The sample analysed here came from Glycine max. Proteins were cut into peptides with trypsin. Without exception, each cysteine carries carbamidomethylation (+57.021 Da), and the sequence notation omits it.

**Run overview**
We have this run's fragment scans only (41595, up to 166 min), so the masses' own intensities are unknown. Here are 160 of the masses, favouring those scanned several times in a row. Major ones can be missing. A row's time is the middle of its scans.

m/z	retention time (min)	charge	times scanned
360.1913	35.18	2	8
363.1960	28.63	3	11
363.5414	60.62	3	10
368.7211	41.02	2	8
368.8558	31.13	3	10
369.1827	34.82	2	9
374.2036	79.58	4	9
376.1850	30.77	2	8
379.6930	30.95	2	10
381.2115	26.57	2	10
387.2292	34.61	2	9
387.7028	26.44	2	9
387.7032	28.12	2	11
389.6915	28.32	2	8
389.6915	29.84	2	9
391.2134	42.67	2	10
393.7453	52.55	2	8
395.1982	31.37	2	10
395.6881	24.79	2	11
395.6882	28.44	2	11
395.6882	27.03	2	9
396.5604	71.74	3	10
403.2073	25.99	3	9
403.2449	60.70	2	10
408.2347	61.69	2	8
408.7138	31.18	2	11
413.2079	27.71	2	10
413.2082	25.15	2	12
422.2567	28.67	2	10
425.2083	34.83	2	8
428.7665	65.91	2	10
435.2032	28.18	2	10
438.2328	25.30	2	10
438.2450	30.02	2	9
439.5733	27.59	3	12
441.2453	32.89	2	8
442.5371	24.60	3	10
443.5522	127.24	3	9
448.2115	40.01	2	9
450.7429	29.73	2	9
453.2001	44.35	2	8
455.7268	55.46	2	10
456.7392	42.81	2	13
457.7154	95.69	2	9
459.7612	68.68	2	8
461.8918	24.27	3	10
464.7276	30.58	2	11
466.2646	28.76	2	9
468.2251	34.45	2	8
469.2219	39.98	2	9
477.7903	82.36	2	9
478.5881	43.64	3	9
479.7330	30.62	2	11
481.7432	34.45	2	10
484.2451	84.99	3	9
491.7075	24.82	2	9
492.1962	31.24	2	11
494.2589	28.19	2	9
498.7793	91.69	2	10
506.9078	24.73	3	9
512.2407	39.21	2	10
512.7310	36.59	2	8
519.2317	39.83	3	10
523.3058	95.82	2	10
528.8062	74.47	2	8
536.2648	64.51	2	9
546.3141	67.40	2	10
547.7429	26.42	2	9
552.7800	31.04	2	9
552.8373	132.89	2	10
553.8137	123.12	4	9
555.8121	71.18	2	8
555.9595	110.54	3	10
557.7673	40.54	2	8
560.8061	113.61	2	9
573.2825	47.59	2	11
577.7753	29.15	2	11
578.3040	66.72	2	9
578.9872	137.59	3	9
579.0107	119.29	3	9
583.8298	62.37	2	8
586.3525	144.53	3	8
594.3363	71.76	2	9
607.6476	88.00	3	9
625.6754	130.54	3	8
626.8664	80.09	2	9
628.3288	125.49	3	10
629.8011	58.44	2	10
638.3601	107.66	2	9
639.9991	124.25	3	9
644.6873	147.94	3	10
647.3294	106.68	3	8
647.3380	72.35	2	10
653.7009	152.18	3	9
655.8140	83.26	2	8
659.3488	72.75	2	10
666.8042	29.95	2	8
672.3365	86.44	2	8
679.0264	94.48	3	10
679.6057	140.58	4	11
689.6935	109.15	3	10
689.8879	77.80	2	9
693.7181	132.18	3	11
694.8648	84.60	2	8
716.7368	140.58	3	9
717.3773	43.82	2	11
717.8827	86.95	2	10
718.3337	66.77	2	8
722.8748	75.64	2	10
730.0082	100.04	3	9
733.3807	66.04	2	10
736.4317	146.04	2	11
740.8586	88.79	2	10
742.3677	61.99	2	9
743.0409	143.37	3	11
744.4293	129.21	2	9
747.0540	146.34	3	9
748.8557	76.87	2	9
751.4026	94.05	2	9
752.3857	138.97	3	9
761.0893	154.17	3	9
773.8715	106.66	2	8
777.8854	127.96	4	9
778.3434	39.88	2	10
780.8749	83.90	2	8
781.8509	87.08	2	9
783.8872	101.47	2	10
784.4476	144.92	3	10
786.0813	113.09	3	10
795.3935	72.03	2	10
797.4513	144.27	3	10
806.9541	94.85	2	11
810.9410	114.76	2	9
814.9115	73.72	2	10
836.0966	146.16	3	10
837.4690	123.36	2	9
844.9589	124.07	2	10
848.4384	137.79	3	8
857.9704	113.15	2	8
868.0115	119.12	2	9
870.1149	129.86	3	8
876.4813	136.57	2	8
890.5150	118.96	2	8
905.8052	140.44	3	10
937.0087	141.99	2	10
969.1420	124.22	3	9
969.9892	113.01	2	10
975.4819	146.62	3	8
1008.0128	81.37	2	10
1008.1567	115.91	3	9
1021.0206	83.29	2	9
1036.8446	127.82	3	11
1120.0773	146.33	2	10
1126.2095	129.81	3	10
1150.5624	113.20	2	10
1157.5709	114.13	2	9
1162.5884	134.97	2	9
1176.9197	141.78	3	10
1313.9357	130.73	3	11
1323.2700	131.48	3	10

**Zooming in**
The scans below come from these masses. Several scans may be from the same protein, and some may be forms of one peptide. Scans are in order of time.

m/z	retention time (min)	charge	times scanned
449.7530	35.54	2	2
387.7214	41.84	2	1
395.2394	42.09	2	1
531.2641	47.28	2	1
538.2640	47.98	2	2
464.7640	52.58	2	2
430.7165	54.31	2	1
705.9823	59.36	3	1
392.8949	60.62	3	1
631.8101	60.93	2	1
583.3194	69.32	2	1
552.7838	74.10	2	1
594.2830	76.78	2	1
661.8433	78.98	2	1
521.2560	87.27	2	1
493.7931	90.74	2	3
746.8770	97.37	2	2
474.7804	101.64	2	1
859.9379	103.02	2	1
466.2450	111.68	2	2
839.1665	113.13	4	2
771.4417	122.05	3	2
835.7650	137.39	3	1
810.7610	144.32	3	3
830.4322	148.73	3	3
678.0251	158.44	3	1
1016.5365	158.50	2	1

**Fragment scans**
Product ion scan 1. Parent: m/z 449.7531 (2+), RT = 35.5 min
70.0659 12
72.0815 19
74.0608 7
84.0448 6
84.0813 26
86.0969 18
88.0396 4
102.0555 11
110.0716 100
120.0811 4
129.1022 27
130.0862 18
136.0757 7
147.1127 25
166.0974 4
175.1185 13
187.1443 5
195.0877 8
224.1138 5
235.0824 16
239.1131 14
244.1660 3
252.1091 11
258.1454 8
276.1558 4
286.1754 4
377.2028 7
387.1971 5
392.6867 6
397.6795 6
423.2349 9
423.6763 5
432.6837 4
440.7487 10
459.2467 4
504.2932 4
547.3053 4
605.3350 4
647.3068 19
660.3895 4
Peak identities: {"147.1127": "y1", "276.1558": "y2", "377.2028": "y3", "547.3053": "y5", "660.3895": "y6", "239.1131": "b2", "423.2349": "b4", "129.1022": "y1-H2O", "130.0862": "y1-NH3", "258.1454": "y2-H2O", "459.2467": "y4-NH3", "504.2932": "b5-H2O", "605.3350": "b6-H2O", "440.7487": "parent-H2O^2", "286.1754": "internal TIA", "72.0815": "Imm-V", "74.0608": "Imm-T", "84.0448": "Imm-E-H2O", "84.0813": "Imm-K-NH3", "86.0969": "Imm-L/I", "102.0555": "Imm-E", "110.0716": "Imm-H"}
Rank 1: HTIAVTEK (prob. 99%)
Protein: RCC1-like domain-containing protein (LOC100776580, I1KBN0)

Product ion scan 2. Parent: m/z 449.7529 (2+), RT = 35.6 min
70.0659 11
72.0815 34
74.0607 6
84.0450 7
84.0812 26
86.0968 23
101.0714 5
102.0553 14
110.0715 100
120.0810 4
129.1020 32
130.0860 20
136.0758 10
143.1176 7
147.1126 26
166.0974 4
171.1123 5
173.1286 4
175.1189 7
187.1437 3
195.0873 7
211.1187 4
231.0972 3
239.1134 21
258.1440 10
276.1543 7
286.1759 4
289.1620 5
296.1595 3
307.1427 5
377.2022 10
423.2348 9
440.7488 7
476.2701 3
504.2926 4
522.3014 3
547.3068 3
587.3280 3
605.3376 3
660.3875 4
Same precursor as scan 1 and at about the same time. Shared peaks include scan 1's b2, b4, y1, y2, y3, y5 and y6.
Peak identities: {"147.1126": "y1", "276.1543": "y2", "377.2022": "y3", "476.2701": "y4", "547.3068": "y5", "660.3875": "y6", "239.1134": "b2", "423.2348": "b4", "522.3014": "b5", "129.1020": "y1-H2O", "130.0860": "y1-NH3", "258.1440": "y2-H2O", "504.2926": "b5-H2O", "605.3376": "b6-H2O", "211.1187": "a2", "440.7488": "parent-H2O^2", "143.1176": "internal AV-CO", "171.1123": "internal AV", "231.0972": "internal TE", "286.1759": "internal TIA", "72.0815": "Imm-V", "74.0607": "Imm-T", "84.0450": "Imm-E-H2O", "84.0812": "Imm-K-NH3", "86.0968": "Imm-L/I", "102.0553": "Imm-E", "110.0715": "Imm-H"}
Rank 1: HTIAVTEK (prob. 99%)
Protein: RCC1-like domain-containing protein (LOC100776580, I1KBN0)

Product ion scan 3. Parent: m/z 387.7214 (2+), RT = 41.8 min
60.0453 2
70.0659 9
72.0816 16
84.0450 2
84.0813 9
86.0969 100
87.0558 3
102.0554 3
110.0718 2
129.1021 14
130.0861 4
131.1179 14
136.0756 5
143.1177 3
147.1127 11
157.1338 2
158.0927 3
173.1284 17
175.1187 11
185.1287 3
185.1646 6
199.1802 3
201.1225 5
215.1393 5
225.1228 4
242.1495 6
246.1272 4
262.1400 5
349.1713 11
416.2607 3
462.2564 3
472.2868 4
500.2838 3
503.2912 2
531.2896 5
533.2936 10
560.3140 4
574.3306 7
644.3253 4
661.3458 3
Peak identities: {"147.1127": "y1", "262.1400": "y2", "349.1713": "y3", "462.2564": "y4", "533.2936": "y5", "661.3458": "y6", "242.1495": "b2", "129.1021": "y1-H2O", "130.0861": "y1-NH3", "644.3253": "y6-NH3", "225.1228": "b2-NH3", "157.1338": "internal AL-CO", "173.1284": "internal LS-CO", "185.1287": "internal AL", "201.1225": "internal LS", "60.0453": "Imm-S", "84.0450": "Imm-Q-NH3", "84.0813": "Imm-K-NH3", "86.0969": "Imm-L/I"}
Rank 1: LQALSDK (prob. 70%) / LQAISDK (prob. 30%)
The sequence fits with Ile and with Leu.
Protein: RCC1-like domain-containing protein (LOC100776580, I1KBN0)

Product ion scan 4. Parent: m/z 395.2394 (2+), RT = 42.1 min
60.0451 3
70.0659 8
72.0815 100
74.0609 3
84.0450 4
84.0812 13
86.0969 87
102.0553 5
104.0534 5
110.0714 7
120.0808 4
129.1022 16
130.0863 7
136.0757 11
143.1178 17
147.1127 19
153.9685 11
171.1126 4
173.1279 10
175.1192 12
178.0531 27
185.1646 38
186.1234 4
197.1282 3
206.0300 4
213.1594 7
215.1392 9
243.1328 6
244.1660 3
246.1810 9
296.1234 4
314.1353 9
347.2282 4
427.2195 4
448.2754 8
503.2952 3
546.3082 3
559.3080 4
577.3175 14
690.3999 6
Peak identities: {"147.1127": "y1", "246.1810": "y2", "347.2282": "y3", "448.2754": "y4", "577.3175": "y5", "690.3999": "y6", "213.1594": "b2", "129.1022": "y1-H2O", "130.0863": "y1-NH3", "559.3080": "y5-H2O", "185.1646": "a2", "215.1392": "internal LE-CO", "243.1328": "internal LE", "72.0815": "Imm-V", "74.0609": "Imm-T", "84.0450": "Imm-E-H2O", "84.0812": "Imm-K-NH3", "86.0969": "Imm-L/I", "102.0553": "Imm-E"}
Rank 1: VLETTVK (prob. 99%)
Protein: Cupin type-1 domain-containing protein (LOC100795038, A0A0R0G3Z6)

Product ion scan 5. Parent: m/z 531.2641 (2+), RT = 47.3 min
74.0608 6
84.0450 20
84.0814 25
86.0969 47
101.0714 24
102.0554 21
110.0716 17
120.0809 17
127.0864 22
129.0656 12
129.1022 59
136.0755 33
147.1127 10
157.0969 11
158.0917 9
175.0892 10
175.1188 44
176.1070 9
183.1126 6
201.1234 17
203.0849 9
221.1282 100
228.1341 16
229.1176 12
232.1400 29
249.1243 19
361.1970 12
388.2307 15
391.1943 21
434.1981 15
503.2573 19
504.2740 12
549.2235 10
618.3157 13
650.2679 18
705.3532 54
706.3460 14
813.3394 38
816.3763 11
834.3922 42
Peak identities: {"175.1188": "y1", "391.1943": "y3", "504.2740": "y4", "618.3157": "y5", "705.3532": "y6", "834.3922": "y7", "129.0656": "b2", "228.1341": "b3", "158.0917": "y1-NH3", "816.3763": "y7-H2O", "101.0714": "a2", "84.0450": "Imm-E-H2O", "86.0969": "Imm-L/I", "102.0554": "Imm-E"}
Rank 1: AGVESNLSER (prob. 99%)
Protein: Phosphotransferase (GLYMA_14G218800, A0A0R0GN50)

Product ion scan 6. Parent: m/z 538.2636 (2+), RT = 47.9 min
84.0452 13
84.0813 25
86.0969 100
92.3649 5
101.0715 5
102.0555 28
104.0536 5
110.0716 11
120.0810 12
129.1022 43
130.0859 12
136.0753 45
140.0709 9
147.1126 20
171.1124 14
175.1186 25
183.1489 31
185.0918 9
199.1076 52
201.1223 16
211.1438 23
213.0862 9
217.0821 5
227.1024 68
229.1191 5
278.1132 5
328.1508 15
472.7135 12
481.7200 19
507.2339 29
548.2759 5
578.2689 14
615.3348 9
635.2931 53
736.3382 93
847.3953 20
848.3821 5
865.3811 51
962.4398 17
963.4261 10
Peak identities: {"175.1186": "y1", "507.2339": "y5", "578.2689": "y6", "635.2931": "y7", "736.3382": "y8", "865.3811": "y9", "962.4398": "y10", "481.7200": "y10^2", "211.1438": "b2", "472.7135": "y10-H2O^2", "183.1489": "a2", "199.1076": "internal PE-CO", "227.1024": "internal PE", "328.1508": "internal PET", "84.0452": "Imm-E-H2O", "86.0969": "Imm-L/I", "102.0555": "Imm-E", "104.0536": "Imm-M"}
Rank 1: LPETGAGGSMR (prob. 99%)
Protein: Major facilitator superfamily (MFS) profile domain-containing protein (LOC100791976, I1JSR9)

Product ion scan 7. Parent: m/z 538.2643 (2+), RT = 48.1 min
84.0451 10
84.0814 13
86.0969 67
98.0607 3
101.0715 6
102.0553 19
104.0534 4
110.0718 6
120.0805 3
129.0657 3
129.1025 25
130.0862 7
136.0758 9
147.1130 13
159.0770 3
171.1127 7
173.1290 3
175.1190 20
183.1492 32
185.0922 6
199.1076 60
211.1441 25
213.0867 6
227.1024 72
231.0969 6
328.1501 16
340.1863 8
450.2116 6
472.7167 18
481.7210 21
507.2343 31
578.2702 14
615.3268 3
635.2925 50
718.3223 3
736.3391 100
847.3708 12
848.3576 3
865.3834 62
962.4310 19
Same precursor as scan 6 and at about the same time. The peaks in common include that scan's y1, y5, y6, y7, y8, y9, y10 and y10^2.
Peak identities: {"175.1190": "y1", "450.2116": "y4", "507.2343": "y5", "578.2702": "y6", "635.2925": "y7", "736.3391": "y8", "865.3834": "y9", "962.4310": "y10", "481.7210": "y10^2", "211.1441": "b2", "340.1863": "b3", "718.3223": "y8-H2O", "847.3708": "y9-H2O", "848.3576": "y9-NH3", "472.7167": "y10-H2O^2", "183.1492": "a2", "101.0715": "internal GA-CO", "129.0657": "internal GA", "159.0770": "internal TG", "199.1076": "internal PE-CO", "213.0867": "internal ET-H2O", "227.1024": "internal PE", "231.0969": "internal ET", "328.1501": "internal PET", "84.0451": "Imm-E-H2O", "86.0969": "Imm-L/I", "102.0553": "Imm-E", "104.0534": "Imm-M"}
Rank 1: LPETGAGGSMR (prob. 99%)
Protein: Major facilitator superfamily (MFS) profile domain-containing protein (LOC100791976, I1JSR9)

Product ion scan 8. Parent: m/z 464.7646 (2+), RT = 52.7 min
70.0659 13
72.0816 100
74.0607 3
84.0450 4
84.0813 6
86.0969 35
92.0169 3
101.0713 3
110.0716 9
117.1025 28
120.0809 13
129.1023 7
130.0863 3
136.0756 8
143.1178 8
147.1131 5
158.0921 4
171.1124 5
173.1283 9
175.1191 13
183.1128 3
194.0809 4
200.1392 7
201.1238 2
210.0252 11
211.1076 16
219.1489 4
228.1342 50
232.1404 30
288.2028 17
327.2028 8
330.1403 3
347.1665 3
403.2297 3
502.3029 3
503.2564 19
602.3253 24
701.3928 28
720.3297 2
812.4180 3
Peak identities: {"175.1191": "y1", "232.1404": "y2", "347.1665": "y3", "503.2564": "y5", "602.3253": "y6", "701.3928": "y7", "228.1342": "b2", "327.2028": "b3", "158.0921": "y1-NH3", "330.1403": "y3-NH3", "812.4180": "y8-NH3", "211.1076": "b2-NH3", "200.1392": "a2", "72.0816": "Imm-V", "84.0450": "Imm-Q-NH3", "101.0713": "Imm-Q"}
Rank 1: VQVVGVDGR (prob. 99%)
Protein: Cupin type-1 domain-containing protein (LOC100795038, A0A0R0G3Z6)

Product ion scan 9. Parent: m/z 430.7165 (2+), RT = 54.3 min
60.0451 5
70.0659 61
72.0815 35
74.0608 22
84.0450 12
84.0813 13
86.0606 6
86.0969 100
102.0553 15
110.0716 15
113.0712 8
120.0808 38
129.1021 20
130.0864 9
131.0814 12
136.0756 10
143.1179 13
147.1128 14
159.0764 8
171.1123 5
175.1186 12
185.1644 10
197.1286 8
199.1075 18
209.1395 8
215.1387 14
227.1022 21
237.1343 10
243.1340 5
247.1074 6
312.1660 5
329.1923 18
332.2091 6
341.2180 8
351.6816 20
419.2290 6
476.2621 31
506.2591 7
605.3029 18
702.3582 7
Peak identities: {"175.1186": "y1", "329.1923": "y3", "476.2621": "y4", "605.3029": "y5", "702.3582": "y6", "351.6816": "y6^2", "159.0764": "b2", "312.1660": "y3-NH3", "131.0814": "a2", "70.0659": "Imm-P", "74.0608": "Imm-T", "84.0450": "Imm-E-H2O", "102.0553": "Imm-E", "120.0808": "Imm-F"}
Rank 1: GTPEFPGR (prob. 99%)
Protein: glutathione-specific gamma-glutamylcyclotransferase (LOC100305985, C6SXG9)

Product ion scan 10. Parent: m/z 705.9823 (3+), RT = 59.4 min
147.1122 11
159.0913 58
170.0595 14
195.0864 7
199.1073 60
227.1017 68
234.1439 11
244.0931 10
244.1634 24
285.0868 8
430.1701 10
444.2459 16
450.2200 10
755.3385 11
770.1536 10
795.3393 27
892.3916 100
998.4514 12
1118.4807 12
Peak identities: {"147.1122": "y1", "234.1439": "y2", "450.2200": "y4", "795.3393": "y7", "892.3916": "y8", "1118.4807": "y10", "430.1701": "b3", "998.4514": "b8", "755.3385": "b6-NH3", "199.1073": "internal PE-CO", "227.1017": "internal PE", "244.0931": "internal DQ", "159.0913": "Imm-W"}
Rank 1: WDQVKDPEPEPESESESK (prob. 90%)
Protein: Uncharacterized protein (LOC100782933, I1N4C1)

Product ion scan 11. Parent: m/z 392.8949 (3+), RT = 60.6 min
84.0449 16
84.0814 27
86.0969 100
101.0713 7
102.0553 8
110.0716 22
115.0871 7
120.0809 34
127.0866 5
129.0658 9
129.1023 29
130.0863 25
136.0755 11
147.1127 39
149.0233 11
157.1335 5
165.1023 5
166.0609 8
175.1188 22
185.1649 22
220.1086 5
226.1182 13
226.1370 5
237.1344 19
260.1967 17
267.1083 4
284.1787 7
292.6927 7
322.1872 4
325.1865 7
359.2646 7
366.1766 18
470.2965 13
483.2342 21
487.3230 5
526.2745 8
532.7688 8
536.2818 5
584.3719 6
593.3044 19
Peak identities: {"147.1127": "y1", "260.1967": "y2", "359.2646": "y3", "487.3230": "y4", "584.3719": "y5", "292.6927": "y5^2", "237.1344": "b2", "366.1766": "b3", "536.2818": "b5", "593.3044": "b6", "129.1023": "y1-H2O", "130.0863": "y1-NH3", "470.2965": "y4-NH3", "284.1787": "y5-NH3^2", "226.1182": "internal PQ", "267.1083": "internal HE", "325.1865": "internal PQV", "84.0449": "Imm-E-H2O", "84.0814": "Imm-K-NH3", "86.0969": "Imm-L/I", "101.0713": "Imm-Q", "102.0553": "Imm-E", "110.0716": "Imm-H"}
Rank 1: VHELGGPQVLK (prob. 99%)
Protein: Probable quinone oxidoreductase (LOC100793768, I1LVH0)

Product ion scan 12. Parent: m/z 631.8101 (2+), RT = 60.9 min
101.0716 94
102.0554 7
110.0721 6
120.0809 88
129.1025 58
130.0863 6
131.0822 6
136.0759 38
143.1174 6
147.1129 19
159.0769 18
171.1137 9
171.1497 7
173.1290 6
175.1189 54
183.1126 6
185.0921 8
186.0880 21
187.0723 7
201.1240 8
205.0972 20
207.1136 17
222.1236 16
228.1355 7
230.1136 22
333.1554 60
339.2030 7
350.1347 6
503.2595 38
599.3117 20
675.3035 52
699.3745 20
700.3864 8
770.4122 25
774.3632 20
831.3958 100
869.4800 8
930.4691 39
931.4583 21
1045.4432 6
Peak identities: {"175.1189": "y1", "503.2595": "y4", "675.3035": "y6", "831.3958": "y8", "930.4691": "y9", "205.0972": "b2", "333.1554": "b3", "186.0880": "internal GQ", "228.1355": "internal QV", "101.0716": "Imm-Q", "120.0809": "Imm-F"}
Rank 1: FGQVGVGDNVDR (prob. 99%)
Protein: RCC1-like domain-containing protein (LOC100776580, I1KBN0)

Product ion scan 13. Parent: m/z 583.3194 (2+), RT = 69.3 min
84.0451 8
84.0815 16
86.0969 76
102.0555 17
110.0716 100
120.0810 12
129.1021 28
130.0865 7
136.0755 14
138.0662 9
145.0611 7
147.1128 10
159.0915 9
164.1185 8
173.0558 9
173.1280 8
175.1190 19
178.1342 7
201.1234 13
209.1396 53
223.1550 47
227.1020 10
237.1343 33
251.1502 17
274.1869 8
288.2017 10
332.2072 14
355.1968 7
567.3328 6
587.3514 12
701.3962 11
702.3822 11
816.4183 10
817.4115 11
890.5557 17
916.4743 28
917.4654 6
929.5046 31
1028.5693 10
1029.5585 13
Peak identities: {"175.1190": "y1", "274.1869": "y2", "701.3962": "y6", "816.4183": "y7", "929.5046": "y8", "1028.5693": "y9", "237.1343": "b2", "332.2072": "b3-H2O", "209.1396": "a2", "84.0451": "Imm-E-H2O", "86.0969": "Imm-L/I", "102.0555": "Imm-E", "110.0716": "Imm-H"}
Rank 1: HVIDLANEVR (prob. 99%)
Protein: glutathione-specific gamma-glutamylcyclotransferase (LOC100305985, C6SXG9)

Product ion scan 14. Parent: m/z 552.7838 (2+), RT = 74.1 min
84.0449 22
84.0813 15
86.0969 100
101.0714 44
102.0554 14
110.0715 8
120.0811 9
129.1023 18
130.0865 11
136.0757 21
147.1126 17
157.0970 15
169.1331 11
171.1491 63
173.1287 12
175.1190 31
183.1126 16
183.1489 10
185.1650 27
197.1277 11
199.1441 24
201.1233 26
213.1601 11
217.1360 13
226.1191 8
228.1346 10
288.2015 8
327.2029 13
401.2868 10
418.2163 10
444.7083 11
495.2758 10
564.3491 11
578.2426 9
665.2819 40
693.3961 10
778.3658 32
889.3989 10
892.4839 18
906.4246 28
Peak identities: {"175.1190": "y1", "418.2163": "y3", "665.2819": "y5", "778.3658": "y6", "906.4246": "y7", "199.1441": "b2", "327.2029": "b3", "889.3989": "y7-NH3", "444.7083": "y7-H2O^2", "171.1491": "a2", "173.1287": "internal IS-CO", "183.1126": "internal IS-H2O", "201.1233": "internal IS", "228.1346": "internal VQ", "84.0449": "Imm-Q-NH3", "86.0969": "Imm-L/I", "101.0714": "Imm-Q"}
Rank 1: VVQISCGWR (prob. 99%)
Protein: RCC1-like domain-containing protein (LOC100776580, I1KBN0)

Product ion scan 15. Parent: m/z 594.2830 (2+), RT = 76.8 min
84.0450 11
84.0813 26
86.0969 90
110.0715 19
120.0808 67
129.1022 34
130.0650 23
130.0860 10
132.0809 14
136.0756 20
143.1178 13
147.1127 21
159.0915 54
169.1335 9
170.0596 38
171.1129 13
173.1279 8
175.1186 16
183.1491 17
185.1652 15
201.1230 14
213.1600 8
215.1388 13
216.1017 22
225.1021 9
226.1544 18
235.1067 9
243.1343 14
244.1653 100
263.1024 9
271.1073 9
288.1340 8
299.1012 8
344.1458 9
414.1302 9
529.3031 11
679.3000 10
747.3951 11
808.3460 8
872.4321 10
Peak identities: {"147.1127": "y1", "244.1653": "y2", "529.3031": "y5", "872.4321": "y8", "129.1022": "y1-H2O", "130.0860": "y1-NH3", "226.1544": "y2-H2O", "288.1340": "a2", "344.1458": "internal EDV", "84.0450": "Imm-E-H2O", "84.0813": "Imm-K-NH3", "86.0969": "Imm-L/I", "159.0915": "Imm-W"}
Rank 1: WEDVEIGDPK (prob. 90%)
Protein: Probable quinone oxidoreductase (LOC100793768, I1LVH0)

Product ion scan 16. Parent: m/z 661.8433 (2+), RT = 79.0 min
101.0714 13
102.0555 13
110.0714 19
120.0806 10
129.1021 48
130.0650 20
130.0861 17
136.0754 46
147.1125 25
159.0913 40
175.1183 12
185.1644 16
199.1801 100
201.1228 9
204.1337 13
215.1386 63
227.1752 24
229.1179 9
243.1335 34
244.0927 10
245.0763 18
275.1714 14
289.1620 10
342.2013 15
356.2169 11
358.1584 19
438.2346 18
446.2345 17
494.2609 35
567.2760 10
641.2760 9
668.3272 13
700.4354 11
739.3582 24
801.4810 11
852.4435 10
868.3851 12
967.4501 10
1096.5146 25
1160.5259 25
Peak identities: {"147.1125": "y1", "204.1337": "y2", "275.1714": "y3", "438.2346": "y4", "567.2760": "y5", "668.3272": "y6", "739.3582": "y7", "852.4435": "y8", "1096.5146": "y10", "227.1752": "b2", "342.2013": "b3", "129.1021": "y1-H2O", "130.0861": "y1-NH3", "199.1801": "a2", "201.1228": "internal ID-CO", "229.1179": "internal ID", "245.0763": "internal DE", "358.1584": "internal IDE", "102.0555": "Imm-E", "136.0754": "Imm-Y"}
Rank 1: IIDEIATEYAGK (prob. 99%)
Protein: Thioredoxin domain-containing protein (LOC100306680, I1KM08)
Another precursor seems to contribute: EIIVVCDPSYK (2+), giving b2 243.1335, b3 356.2169, y4 494.2609, y7 868.3851, y8 967.4501

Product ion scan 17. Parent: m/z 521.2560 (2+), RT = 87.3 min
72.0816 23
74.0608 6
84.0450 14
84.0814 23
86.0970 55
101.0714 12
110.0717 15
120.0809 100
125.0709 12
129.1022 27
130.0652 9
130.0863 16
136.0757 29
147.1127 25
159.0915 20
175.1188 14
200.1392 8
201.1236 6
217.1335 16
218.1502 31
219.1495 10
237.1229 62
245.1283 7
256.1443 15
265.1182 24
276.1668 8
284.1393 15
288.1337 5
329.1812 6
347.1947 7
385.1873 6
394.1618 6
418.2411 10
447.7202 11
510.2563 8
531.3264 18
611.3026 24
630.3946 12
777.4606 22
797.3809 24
Peak identities: {"147.1127": "y1", "218.1502": "y2", "347.1947": "y3", "510.2563": "y4", "611.3026": "y5", "797.3809": "y6", "447.7202": "y7^2", "245.1283": "b2", "129.1022": "y1-H2O", "130.0863": "y1-NH3", "200.1392": "y2-H2O", "201.1236": "y2-NH3", "329.1812": "y3-H2O", "217.1335": "a2", "237.1229": "internal TY-CO", "256.1443": "internal PW-CO", "265.1182": "internal TY", "284.1393": "internal PW", "288.1337": "internal WT", "385.1873": "internal PWT", "394.1618": "internal TYE", "74.0608": "Imm-T", "84.0450": "Imm-E-H2O", "84.0814": "Imm-K-NH3", "120.0809": "Imm-F", "136.0757": "Imm-Y", "159.0915": "Imm-W"}
Rank 1: FPWTYEAK (prob. 99%)
Protein: (S)-ureidoglycine aminohydrolase cupin domain-containing protein (LOC100527470, C6T4F2)

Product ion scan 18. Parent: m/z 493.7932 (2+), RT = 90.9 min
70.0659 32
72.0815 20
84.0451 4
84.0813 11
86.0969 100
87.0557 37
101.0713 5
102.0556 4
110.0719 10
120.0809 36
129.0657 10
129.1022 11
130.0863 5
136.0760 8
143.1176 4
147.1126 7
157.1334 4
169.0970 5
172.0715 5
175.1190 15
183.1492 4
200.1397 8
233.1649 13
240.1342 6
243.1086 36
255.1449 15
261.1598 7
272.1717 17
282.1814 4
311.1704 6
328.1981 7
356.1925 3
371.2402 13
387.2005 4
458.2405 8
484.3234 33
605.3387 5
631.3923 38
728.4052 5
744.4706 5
Peak identities: {"175.1190": "y1", "272.1717": "y2", "371.2402": "y3", "484.3234": "y4", "631.3923": "y5", "744.4706": "y6", "129.0657": "b2", "243.1086": "b3", "356.1925": "b4", "255.1449": "y2-NH3", "101.0713": "a2", "328.1981": "a4", "172.0715": "internal GN", "233.1649": "internal LF-CO", "261.1598": "internal LF", "70.0659": "Imm-P", "72.0815": "Imm-V", "86.0969": "Imm-L/I", "87.0557": "Imm-N", "120.0809": "Imm-F"}
Rank 1: AGNLFIVPR (prob. 99%)
Protein: Cupin type-1 domain-containing protein (LOC100795038, A0A0R0G3Z6)

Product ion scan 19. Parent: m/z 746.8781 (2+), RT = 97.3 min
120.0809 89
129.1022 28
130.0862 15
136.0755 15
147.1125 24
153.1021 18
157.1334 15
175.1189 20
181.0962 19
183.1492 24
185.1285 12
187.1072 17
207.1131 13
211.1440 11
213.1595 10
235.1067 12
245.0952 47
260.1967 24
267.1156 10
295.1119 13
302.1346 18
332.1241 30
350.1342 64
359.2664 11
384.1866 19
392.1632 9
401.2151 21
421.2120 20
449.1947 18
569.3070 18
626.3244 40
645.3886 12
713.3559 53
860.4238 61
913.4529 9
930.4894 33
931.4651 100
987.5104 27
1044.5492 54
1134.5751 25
Peak identities: {"175.1189": "y1", "401.2151": "y3", "569.3070": "y5", "626.3244": "y6", "713.3559": "y7", "860.4238": "y8", "931.4651": "y9", "1044.5492": "y10", "235.1067": "b2", "350.1342": "b3", "449.1947": "b4", "384.1866": "y3-NH3", "913.4529": "y9-H2O", "332.1241": "b3-H2O", "207.1131": "a2", "157.1334": "internal LA-CO", "185.1285": "internal LA", "213.1595": "internal VL", "302.1346": "internal SDV", "120.0809": "Imm-F"}
Rank 1: FSDVLAFSGPAPER (prob. 99%)
Protein: Early light-induced protein (ELIP, I1NGK2)

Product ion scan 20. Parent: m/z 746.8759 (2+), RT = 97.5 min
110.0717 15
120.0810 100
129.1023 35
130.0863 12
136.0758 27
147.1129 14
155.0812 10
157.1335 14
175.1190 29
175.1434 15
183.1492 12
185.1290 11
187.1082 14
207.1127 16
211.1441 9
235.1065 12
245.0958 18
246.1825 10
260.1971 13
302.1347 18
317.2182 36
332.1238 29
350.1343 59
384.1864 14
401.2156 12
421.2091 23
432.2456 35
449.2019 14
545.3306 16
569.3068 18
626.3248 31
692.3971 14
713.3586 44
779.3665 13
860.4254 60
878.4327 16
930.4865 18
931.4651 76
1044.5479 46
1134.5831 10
The same precursor as scan 19 and at about the same time. Recurring here: that scan's y1, y3, y5, y6, y7, y8, y9 and y10.
Peak identities: {"175.1190": "y1", "401.2156": "y3", "569.3068": "y5", "626.3248": "y6", "713.3586": "y7", "860.4254": "y8", "931.4651": "y9", "1044.5479": "y10", "235.1065": "b2", "350.1343": "b3", "449.2019": "b4", "384.1864": "y3-NH3", "332.1238": "b3-H2O", "207.1127": "a2", "421.2091": "a4", "155.0812": "internal GP", "157.1335": "internal LA-CO", "185.1290": "internal LA", "302.1347": "internal SDV", "120.0810": "Imm-F"}
Rank 1: FSDVLAFSGPAPER (prob. 99%)
Protein: Early light-induced protein (ELIP, I1NGK2)

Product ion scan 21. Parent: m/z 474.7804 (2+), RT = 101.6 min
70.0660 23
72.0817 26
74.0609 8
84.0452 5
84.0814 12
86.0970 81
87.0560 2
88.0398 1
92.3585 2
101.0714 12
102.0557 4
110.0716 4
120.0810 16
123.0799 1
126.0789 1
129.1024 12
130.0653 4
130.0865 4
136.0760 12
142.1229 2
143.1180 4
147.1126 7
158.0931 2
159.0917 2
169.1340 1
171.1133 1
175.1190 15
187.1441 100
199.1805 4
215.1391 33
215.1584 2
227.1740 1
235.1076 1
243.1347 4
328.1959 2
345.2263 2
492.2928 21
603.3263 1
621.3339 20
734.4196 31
Peak identities: {"175.1190": "y1", "345.2263": "y3", "492.2928": "y4", "621.3339": "y5", "734.4196": "y6", "215.1391": "b2", "158.0931": "y1-NH3", "328.1959": "y3-NH3", "603.3263": "y5-H2O", "74.0609": "a1", "187.1441": "a2", "143.1180": "internal GL-CO", "171.1133": "internal GL", "199.1805": "internal LL-CO", "227.1740": "internal LL", "243.1347": "internal LE", "84.0452": "Imm-E-H2O", "86.0970": "Imm-L/I", "102.0557": "Imm-E", "120.0810": "Imm-F"}
Rank 1: TLLEFGLR (prob. 99%)
Protein: Nicotinate phosphoribosyltransferase (LOC100799223, I1K246)

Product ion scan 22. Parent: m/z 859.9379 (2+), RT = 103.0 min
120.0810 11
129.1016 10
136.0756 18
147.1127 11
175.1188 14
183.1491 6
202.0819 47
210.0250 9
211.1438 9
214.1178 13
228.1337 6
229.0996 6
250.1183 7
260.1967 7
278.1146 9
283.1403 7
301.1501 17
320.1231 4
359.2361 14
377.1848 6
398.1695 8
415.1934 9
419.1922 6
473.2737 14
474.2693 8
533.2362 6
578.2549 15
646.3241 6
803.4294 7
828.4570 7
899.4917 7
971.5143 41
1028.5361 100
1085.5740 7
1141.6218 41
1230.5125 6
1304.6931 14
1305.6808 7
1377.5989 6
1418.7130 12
Peak identities: {"175.1188": "y1", "359.2361": "y3", "474.2693": "y4", "803.4294": "y7", "971.5143": "y9", "1028.5361": "y10", "1141.6218": "y11", "1304.6931": "y12", "1418.7130": "y13", "202.0819": "b2", "301.1501": "b3", "415.1934": "b4", "578.2549": "b5", "283.1403": "b3-H2O", "398.1695": "b4-NH3", "214.1178": "internal NV", "250.1183": "internal NY-CO", "278.1146": "internal NY", "136.0756": "Imm-Y"}
Rank 1: SNVNYLGPASIEDIAR (prob. 99%)
Protein: glutathione-specific gamma-glutamylcyclotransferase (LOC100305985, C6SXG9)

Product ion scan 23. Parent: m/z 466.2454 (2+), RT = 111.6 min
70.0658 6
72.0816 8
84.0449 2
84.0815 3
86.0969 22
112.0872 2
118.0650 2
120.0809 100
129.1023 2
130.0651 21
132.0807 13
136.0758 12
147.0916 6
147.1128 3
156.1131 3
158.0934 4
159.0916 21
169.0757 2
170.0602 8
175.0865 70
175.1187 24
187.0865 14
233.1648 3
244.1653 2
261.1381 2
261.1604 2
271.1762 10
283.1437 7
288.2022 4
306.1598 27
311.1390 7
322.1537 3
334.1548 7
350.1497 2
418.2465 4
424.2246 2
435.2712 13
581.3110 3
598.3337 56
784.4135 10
Peak identities: -
Rank 1: unknown

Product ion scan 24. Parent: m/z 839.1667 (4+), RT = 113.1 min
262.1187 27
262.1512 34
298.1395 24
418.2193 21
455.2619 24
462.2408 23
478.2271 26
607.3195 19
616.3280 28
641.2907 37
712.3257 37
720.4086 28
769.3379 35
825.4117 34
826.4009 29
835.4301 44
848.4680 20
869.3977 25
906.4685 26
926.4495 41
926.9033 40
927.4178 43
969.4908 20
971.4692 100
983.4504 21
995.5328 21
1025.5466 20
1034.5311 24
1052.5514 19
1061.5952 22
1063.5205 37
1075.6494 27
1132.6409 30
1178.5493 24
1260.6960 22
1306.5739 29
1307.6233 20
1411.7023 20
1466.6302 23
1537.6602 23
Peak identities: {"262.1512": "y2", "478.2271": "y4", "641.2907": "y5", "712.3257": "y6", "825.4117": "y7", "926.4495": "y8", "1063.5205": "y9", "1178.5493": "y10", "1466.6302": "y13", "1537.6602": "y14", "769.3379": "y14^2", "869.3977": "y16^2", "926.9033": "y17^2", "983.4504": "y18^2", "1061.5952": "b10", "1132.6409": "b11", "1260.6960": "b12", "607.3195": "internal PTHLSA"}
Rank 1: LLPTHLSALDAQQIDSIACGADHTLAYSESR (prob. 99%)
Protein: RCC1-like domain-containing protein (LOC100776580, I1KBN0)

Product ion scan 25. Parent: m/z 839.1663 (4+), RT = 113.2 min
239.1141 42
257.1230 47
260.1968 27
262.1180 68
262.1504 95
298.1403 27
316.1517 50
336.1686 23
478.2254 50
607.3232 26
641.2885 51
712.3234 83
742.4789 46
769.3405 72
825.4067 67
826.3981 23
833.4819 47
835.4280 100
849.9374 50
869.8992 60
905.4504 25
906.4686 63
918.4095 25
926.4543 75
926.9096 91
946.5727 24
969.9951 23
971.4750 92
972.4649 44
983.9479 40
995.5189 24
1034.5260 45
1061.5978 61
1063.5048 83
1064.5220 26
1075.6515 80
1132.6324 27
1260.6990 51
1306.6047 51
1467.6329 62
Same precursor as scan 24 and at about the same time. Recurring here: that scan's y4, y5, y6, y7, y8, y9, y14^2 and y17^2.
Peak identities: {"262.1504": "y2", "478.2254": "y4", "641.2885": "y5", "712.3234": "y6", "825.4067": "y7", "926.4543": "y8", "1063.5048": "y9", "1306.6047": "y12", "769.3405": "y14^2", "926.9096": "y17^2", "833.4819": "b8", "946.5727": "b9", "1061.5978": "b10", "1132.6324": "b11", "1260.6990": "b12", "918.4095": "y17-NH3^2", "239.1141": "internal TH", "257.1230": "internal QQ", "298.1403": "internal IDS-H2O", "316.1517": "internal IDS", "336.1686": "internal PTH", "607.3232": "internal PTHLSA"}
Rank 1: LLPTHLSALDAQQIDSIACGADHTLAYSESR (prob. 99%)
Protein: RCC1-like domain-containing protein (LOC100776580, I1KBN0)

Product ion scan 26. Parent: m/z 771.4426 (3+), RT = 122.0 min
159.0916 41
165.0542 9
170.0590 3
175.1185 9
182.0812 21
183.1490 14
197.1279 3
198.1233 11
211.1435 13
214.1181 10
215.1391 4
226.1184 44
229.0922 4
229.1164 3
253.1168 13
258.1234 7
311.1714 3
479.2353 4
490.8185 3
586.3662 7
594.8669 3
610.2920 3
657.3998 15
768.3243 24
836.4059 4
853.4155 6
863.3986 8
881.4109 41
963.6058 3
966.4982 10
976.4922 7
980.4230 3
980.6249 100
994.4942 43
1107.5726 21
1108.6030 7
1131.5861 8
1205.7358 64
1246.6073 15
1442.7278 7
Peak identities: {"175.1185": "y1", "586.3662": "y5", "657.3998": "y6", "980.6249": "y9", "490.8185": "y9^2", "1205.7358": "y11", "479.2353": "b5", "768.3243": "b8", "881.4109": "b9", "994.4942": "b10", "1107.5726": "b11", "963.6058": "y9-NH3", "863.3986": "b9-H2O", "976.4922": "b10-H2O", "853.4155": "a9", "966.4982": "a10", "183.1490": "internal IP-CO", "198.1233": "internal PQ-CO", "211.1435": "internal IP", "226.1184": "internal PQ", "229.1164": "internal DL"}
Rank 1: LGHGNSSDLLIPQPIIALQGLR (prob. 90%)
Protein: RCC1-like domain-containing protein (LOC100776580, I1KBN0)

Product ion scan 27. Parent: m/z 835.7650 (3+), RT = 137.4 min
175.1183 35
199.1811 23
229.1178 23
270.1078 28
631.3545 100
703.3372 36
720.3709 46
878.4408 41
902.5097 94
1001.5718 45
Peak identities: {"175.1183": "y1", "631.3545": "y7", "902.5097": "y10", "1001.5718": "y11"}
Rank 1: APSFPFTPGM(+15.99)EAVGVVTAVGAGLTGR (prob. 60%) / something unlisted (prob. 40%)
Protein: Probable quinone oxidoreductase (LOC100793768, I1LVH0), if the peptide is right

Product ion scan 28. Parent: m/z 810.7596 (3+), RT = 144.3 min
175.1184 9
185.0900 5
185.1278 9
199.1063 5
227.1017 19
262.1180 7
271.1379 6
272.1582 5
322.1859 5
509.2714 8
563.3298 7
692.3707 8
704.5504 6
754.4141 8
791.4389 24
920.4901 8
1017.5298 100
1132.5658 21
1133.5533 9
Peak identities: {"175.1184": "y1", "322.1859": "y2", "563.3298": "y4", "692.3707": "y5", "791.4389": "y6", "920.4901": "y7", "1017.5298": "y8", "509.2714": "y8^2", "1132.5658": "y9", "185.1278": "b2", "272.1582": "b3", "185.0900": "internal SP", "199.1063": "internal PE-CO", "227.1017": "internal PE", "262.1180": "internal FN", "271.1379": "internal QAA"}
Rank 1: ALSPSVLQAAFNVDPEVEQLFR (prob. 90%)
Protein: Cupin type-1 domain-containing protein (LOC100795038, A0A0R0G3Z6)

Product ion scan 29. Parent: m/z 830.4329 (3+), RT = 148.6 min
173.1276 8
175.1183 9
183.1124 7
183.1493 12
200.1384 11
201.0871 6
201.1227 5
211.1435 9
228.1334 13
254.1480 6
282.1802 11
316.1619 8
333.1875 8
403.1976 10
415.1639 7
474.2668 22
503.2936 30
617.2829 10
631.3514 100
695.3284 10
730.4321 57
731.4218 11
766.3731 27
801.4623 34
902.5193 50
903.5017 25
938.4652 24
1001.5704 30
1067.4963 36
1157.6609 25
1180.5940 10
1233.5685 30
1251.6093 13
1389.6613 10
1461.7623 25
Peak identities: {"175.1183": "y1", "333.1875": "y3", "503.2936": "y5", "631.3514": "y7", "730.4321": "y8", "801.4623": "y9", "902.5193": "y10", "1001.5704": "y11", "1157.6609": "y13", "403.1976": "b4", "1233.5685": "b12", "1389.6613": "b14", "316.1619": "y3-NH3", "228.1334": "a3", "173.1276": "internal VT-CO", "183.1124": "internal VT-H2O", "201.0871": "internal EA", "201.1227": "internal VT", "415.1639": "internal PGME"}
Rank 1: APSFPFTPGMEAVGVVTAVGAGLTGR (prob. 90%)
Protein: Probable quinone oxidoreductase (LOC100793768, I1LVH0)

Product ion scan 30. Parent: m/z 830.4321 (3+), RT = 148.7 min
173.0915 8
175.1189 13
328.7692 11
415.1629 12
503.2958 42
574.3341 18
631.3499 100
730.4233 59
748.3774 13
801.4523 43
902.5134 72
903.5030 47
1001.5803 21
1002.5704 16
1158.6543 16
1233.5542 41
Same precursor as scan 29 and at about the same time. Recurring here: that scan's b12, y1, y5, y7, y8, y9, y10 and y11.
Peak identities: {"175.1189": "y1", "503.2958": "y5", "574.3341": "y6", "631.3499": "y7", "730.4233": "y8", "801.4523": "y9", "902.5134": "y10", "1001.5803": "y11", "748.3774": "b7", "1233.5542": "b12", "173.0915": "internal TA", "415.1629": "internal PGME"}
Rank 1: APSFPFTPGMEAVGVVTAVGAGLTGR (prob. 90%)
Protein: Probable quinone oxidoreductase (LOC100793768, I1LVH0)

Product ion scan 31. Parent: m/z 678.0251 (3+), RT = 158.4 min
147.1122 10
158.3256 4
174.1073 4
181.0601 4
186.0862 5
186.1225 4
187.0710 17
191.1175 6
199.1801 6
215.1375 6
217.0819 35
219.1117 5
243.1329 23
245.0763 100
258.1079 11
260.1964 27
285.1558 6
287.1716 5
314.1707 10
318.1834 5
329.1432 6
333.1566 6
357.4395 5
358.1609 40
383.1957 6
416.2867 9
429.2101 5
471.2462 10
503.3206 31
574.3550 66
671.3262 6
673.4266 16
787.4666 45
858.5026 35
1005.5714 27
Peak identities: {"147.1122": "y1", "260.1964": "y2", "416.2867": "y4", "503.3206": "y5", "574.3550": "y6", "673.4266": "y7", "787.4666": "y8", "858.5026": "y9", "1005.5714": "y10", "245.0763": "b2", "358.1609": "b3", "471.2462": "b4", "671.3262": "b6", "217.0819": "a2", "186.0862": "internal AN", "187.0710": "internal GE", "191.1175": "internal FA-CO", "215.1375": "internal EL-CO", "219.1117": "internal FA", "243.1329": "internal EL", "258.1079": "internal AGE", "285.1558": "internal ANV", "314.1707": "internal LEA", "318.1834": "internal VFA", "329.1432": "internal EAAG", "333.1566": "internal FAN"}
Rank 1: DELLEAAGEVFANVASGVLK (prob. 99%)
Protein: Probable quinone oxidoreductase (LOC100793768, I1LVH0)

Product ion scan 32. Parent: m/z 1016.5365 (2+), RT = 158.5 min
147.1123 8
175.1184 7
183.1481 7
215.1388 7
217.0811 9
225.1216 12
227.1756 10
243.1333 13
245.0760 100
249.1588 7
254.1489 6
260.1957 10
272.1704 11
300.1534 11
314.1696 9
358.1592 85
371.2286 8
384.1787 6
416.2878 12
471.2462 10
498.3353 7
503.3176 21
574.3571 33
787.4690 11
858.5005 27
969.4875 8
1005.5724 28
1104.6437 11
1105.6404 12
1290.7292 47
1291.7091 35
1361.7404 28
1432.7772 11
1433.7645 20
The same neutral mass as scan 31, at another charge and at about the same time. Recurring here: scan 31's y1, y2, y4, y5, y6, y8, y9 and y10.
Peak identities: {"147.1123": "y1", "260.1957": "y2", "416.2878": "y4", "503.3176": "y5", "574.3571": "y6", "787.4690": "y8", "858.5005": "y9", "1005.5724": "y10", "1104.6437": "y11", "1361.7404": "y14", "1432.7772": "y15", "245.0760": "b2", "358.1592": "b3", "471.2462": "b4", "217.0811": "a2", "215.1388": "internal EL-CO", "225.1216": "internal EL-H2O", "227.1756": "internal LL", "243.1333": "internal EL", "314.1696": "internal LEA", "1105.6404": "y11 isotope"}
Rank 1: DELLEAAGEVFANVASGVLK (prob. 99%)
Protein: Probable quinone oxidoreductase (LOC100793768, I1LVH0)

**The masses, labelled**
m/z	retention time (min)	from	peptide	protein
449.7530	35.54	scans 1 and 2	HTIAVTEK	RCC1-like domain-containing protein (I1KBN0)
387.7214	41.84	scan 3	LQALSDK (I or L uncertain)	RCC1-like domain-containing protein (I1KBN0)
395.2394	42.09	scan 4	VLETTVK	Cupin type-1 domain-containing protein (A0A0R0G3Z6)
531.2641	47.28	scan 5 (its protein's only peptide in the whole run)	AGVESNLSER	Phosphotransferase (A0A0R0GN50) (rests on one peptide)
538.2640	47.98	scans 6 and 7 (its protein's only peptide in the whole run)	LPETGAGGSMR	Major facilitator superfamily (MFS) profile domain-containing protein (I1JSR9) (rests on one peptide)
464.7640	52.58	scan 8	VQVVGVDGR	Cupin type-1 domain-containing protein (A0A0R0G3Z6)
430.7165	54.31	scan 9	GTPEFPGR	glutathione-specific gamma-glutamylcyclotransferase (C6SXG9)
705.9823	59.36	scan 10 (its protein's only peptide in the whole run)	WDQVKDPEPEPESESESK	Uncharacterized protein (I1N4C1) (rests on one peptide)
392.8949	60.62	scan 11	VHELGGPQVLK	Probable quinone oxidoreductase (I1LVH0)
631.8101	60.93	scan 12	FGQVGVGDNVDR	RCC1-like domain-containing protein (I1KBN0)
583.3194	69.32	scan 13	HVIDLANEVR	glutathione-specific gamma-glutamylcyclotransferase (C6SXG9)
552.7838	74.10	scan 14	VVQISCGWR	RCC1-like domain-containing protein (I1KBN0)
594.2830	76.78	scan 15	WEDVEIGDPK	Probable quinone oxidoreductase (I1LVH0)
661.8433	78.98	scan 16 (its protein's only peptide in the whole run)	IIDEIATEYAGK	Thioredoxin domain-containing protein (I1KM08) (rests on one peptide)
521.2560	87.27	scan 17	FPWTYEAK	(S)-ureidoglycine aminohydrolase cupin domain-containing protein (C6T4F2)
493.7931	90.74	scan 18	AGNLFIVPR	Cupin type-1 domain-containing protein (A0A0R0G3Z6)
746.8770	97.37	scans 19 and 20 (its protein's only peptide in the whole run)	FSDVLAFSGPAPER	ELIP (rests on one peptide)
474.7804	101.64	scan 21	TLLEFGLR	Nicotinate phosphoribosyltransferase (I1K246)
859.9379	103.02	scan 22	SNVNYLGPASIEDIAR	glutathione-specific gamma-glutamylcyclotransferase (C6SXG9)
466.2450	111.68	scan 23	unassigned	-
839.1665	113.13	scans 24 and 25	LLPTHLSALDAQQIDSIACGADHTLAYSESR	RCC1-like domain-containing protein (I1KBN0)
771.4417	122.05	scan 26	LGHGNSSDLLIPQPIIALQGLR	RCC1-like domain-containing protein (I1KBN0)
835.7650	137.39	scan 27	APSFPFTPGM(+15.99)EAVGVVTAVGAGLTGR (uncertain)	Probable quinone oxidoreductase (I1LVH0), if the peptide is right
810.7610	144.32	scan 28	ALSPSVLQAAFNVDPEVEQLFR	Cupin type-1 domain-containing protein (A0A0R0G3Z6)
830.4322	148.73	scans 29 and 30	APSFPFTPGMEAVGVVTAVGAGLTGR	Probable quinone oxidoreductase (I1LVH0)
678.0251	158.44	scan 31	DELLEAAGEVFANVASGVLK	Probable quinone oxidoreductase (I1LVH0)
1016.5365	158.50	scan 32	DELLEAAGEVFANVASGVLK	Probable quinone oxidoreductase (I1LVH0)

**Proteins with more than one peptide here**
- Scans 1, 2, 3, 12, 14, 24, 25 and 26: 6 peptides of RCC1-like domain-containing protein (LOC100776580, I1KBN0). These scans cover residues 88-118, 132-153, 302-308, 337-348 and 362-378 of its 474 residues.
- Scans 4, 8, 18 and 28: 4 peptides of Cupin type-1 domain-containing protein (LOC100795038, A0A0R0G3Z6). These scans cover residues 258-266, 268-283 and 321-342 of its 356 residues.
- Scans 9, 13 and 22: 3 peptides of glutathione-specific gamma-glutamylcyclotransferase (LOC100305985, C6SXG9). These scans cover residues 43-50, 122-137 and 169-178 of its 185 residues.
- Scans 11, 15, 29, 30, 31 and 32: 4 peptides of Probable quinone oxidoreductase (LOC100793768, I1LVH0). These scans cover residues 59-79, 106-131 and 325-344 of its 376 residues. Scan 27 may belong here too.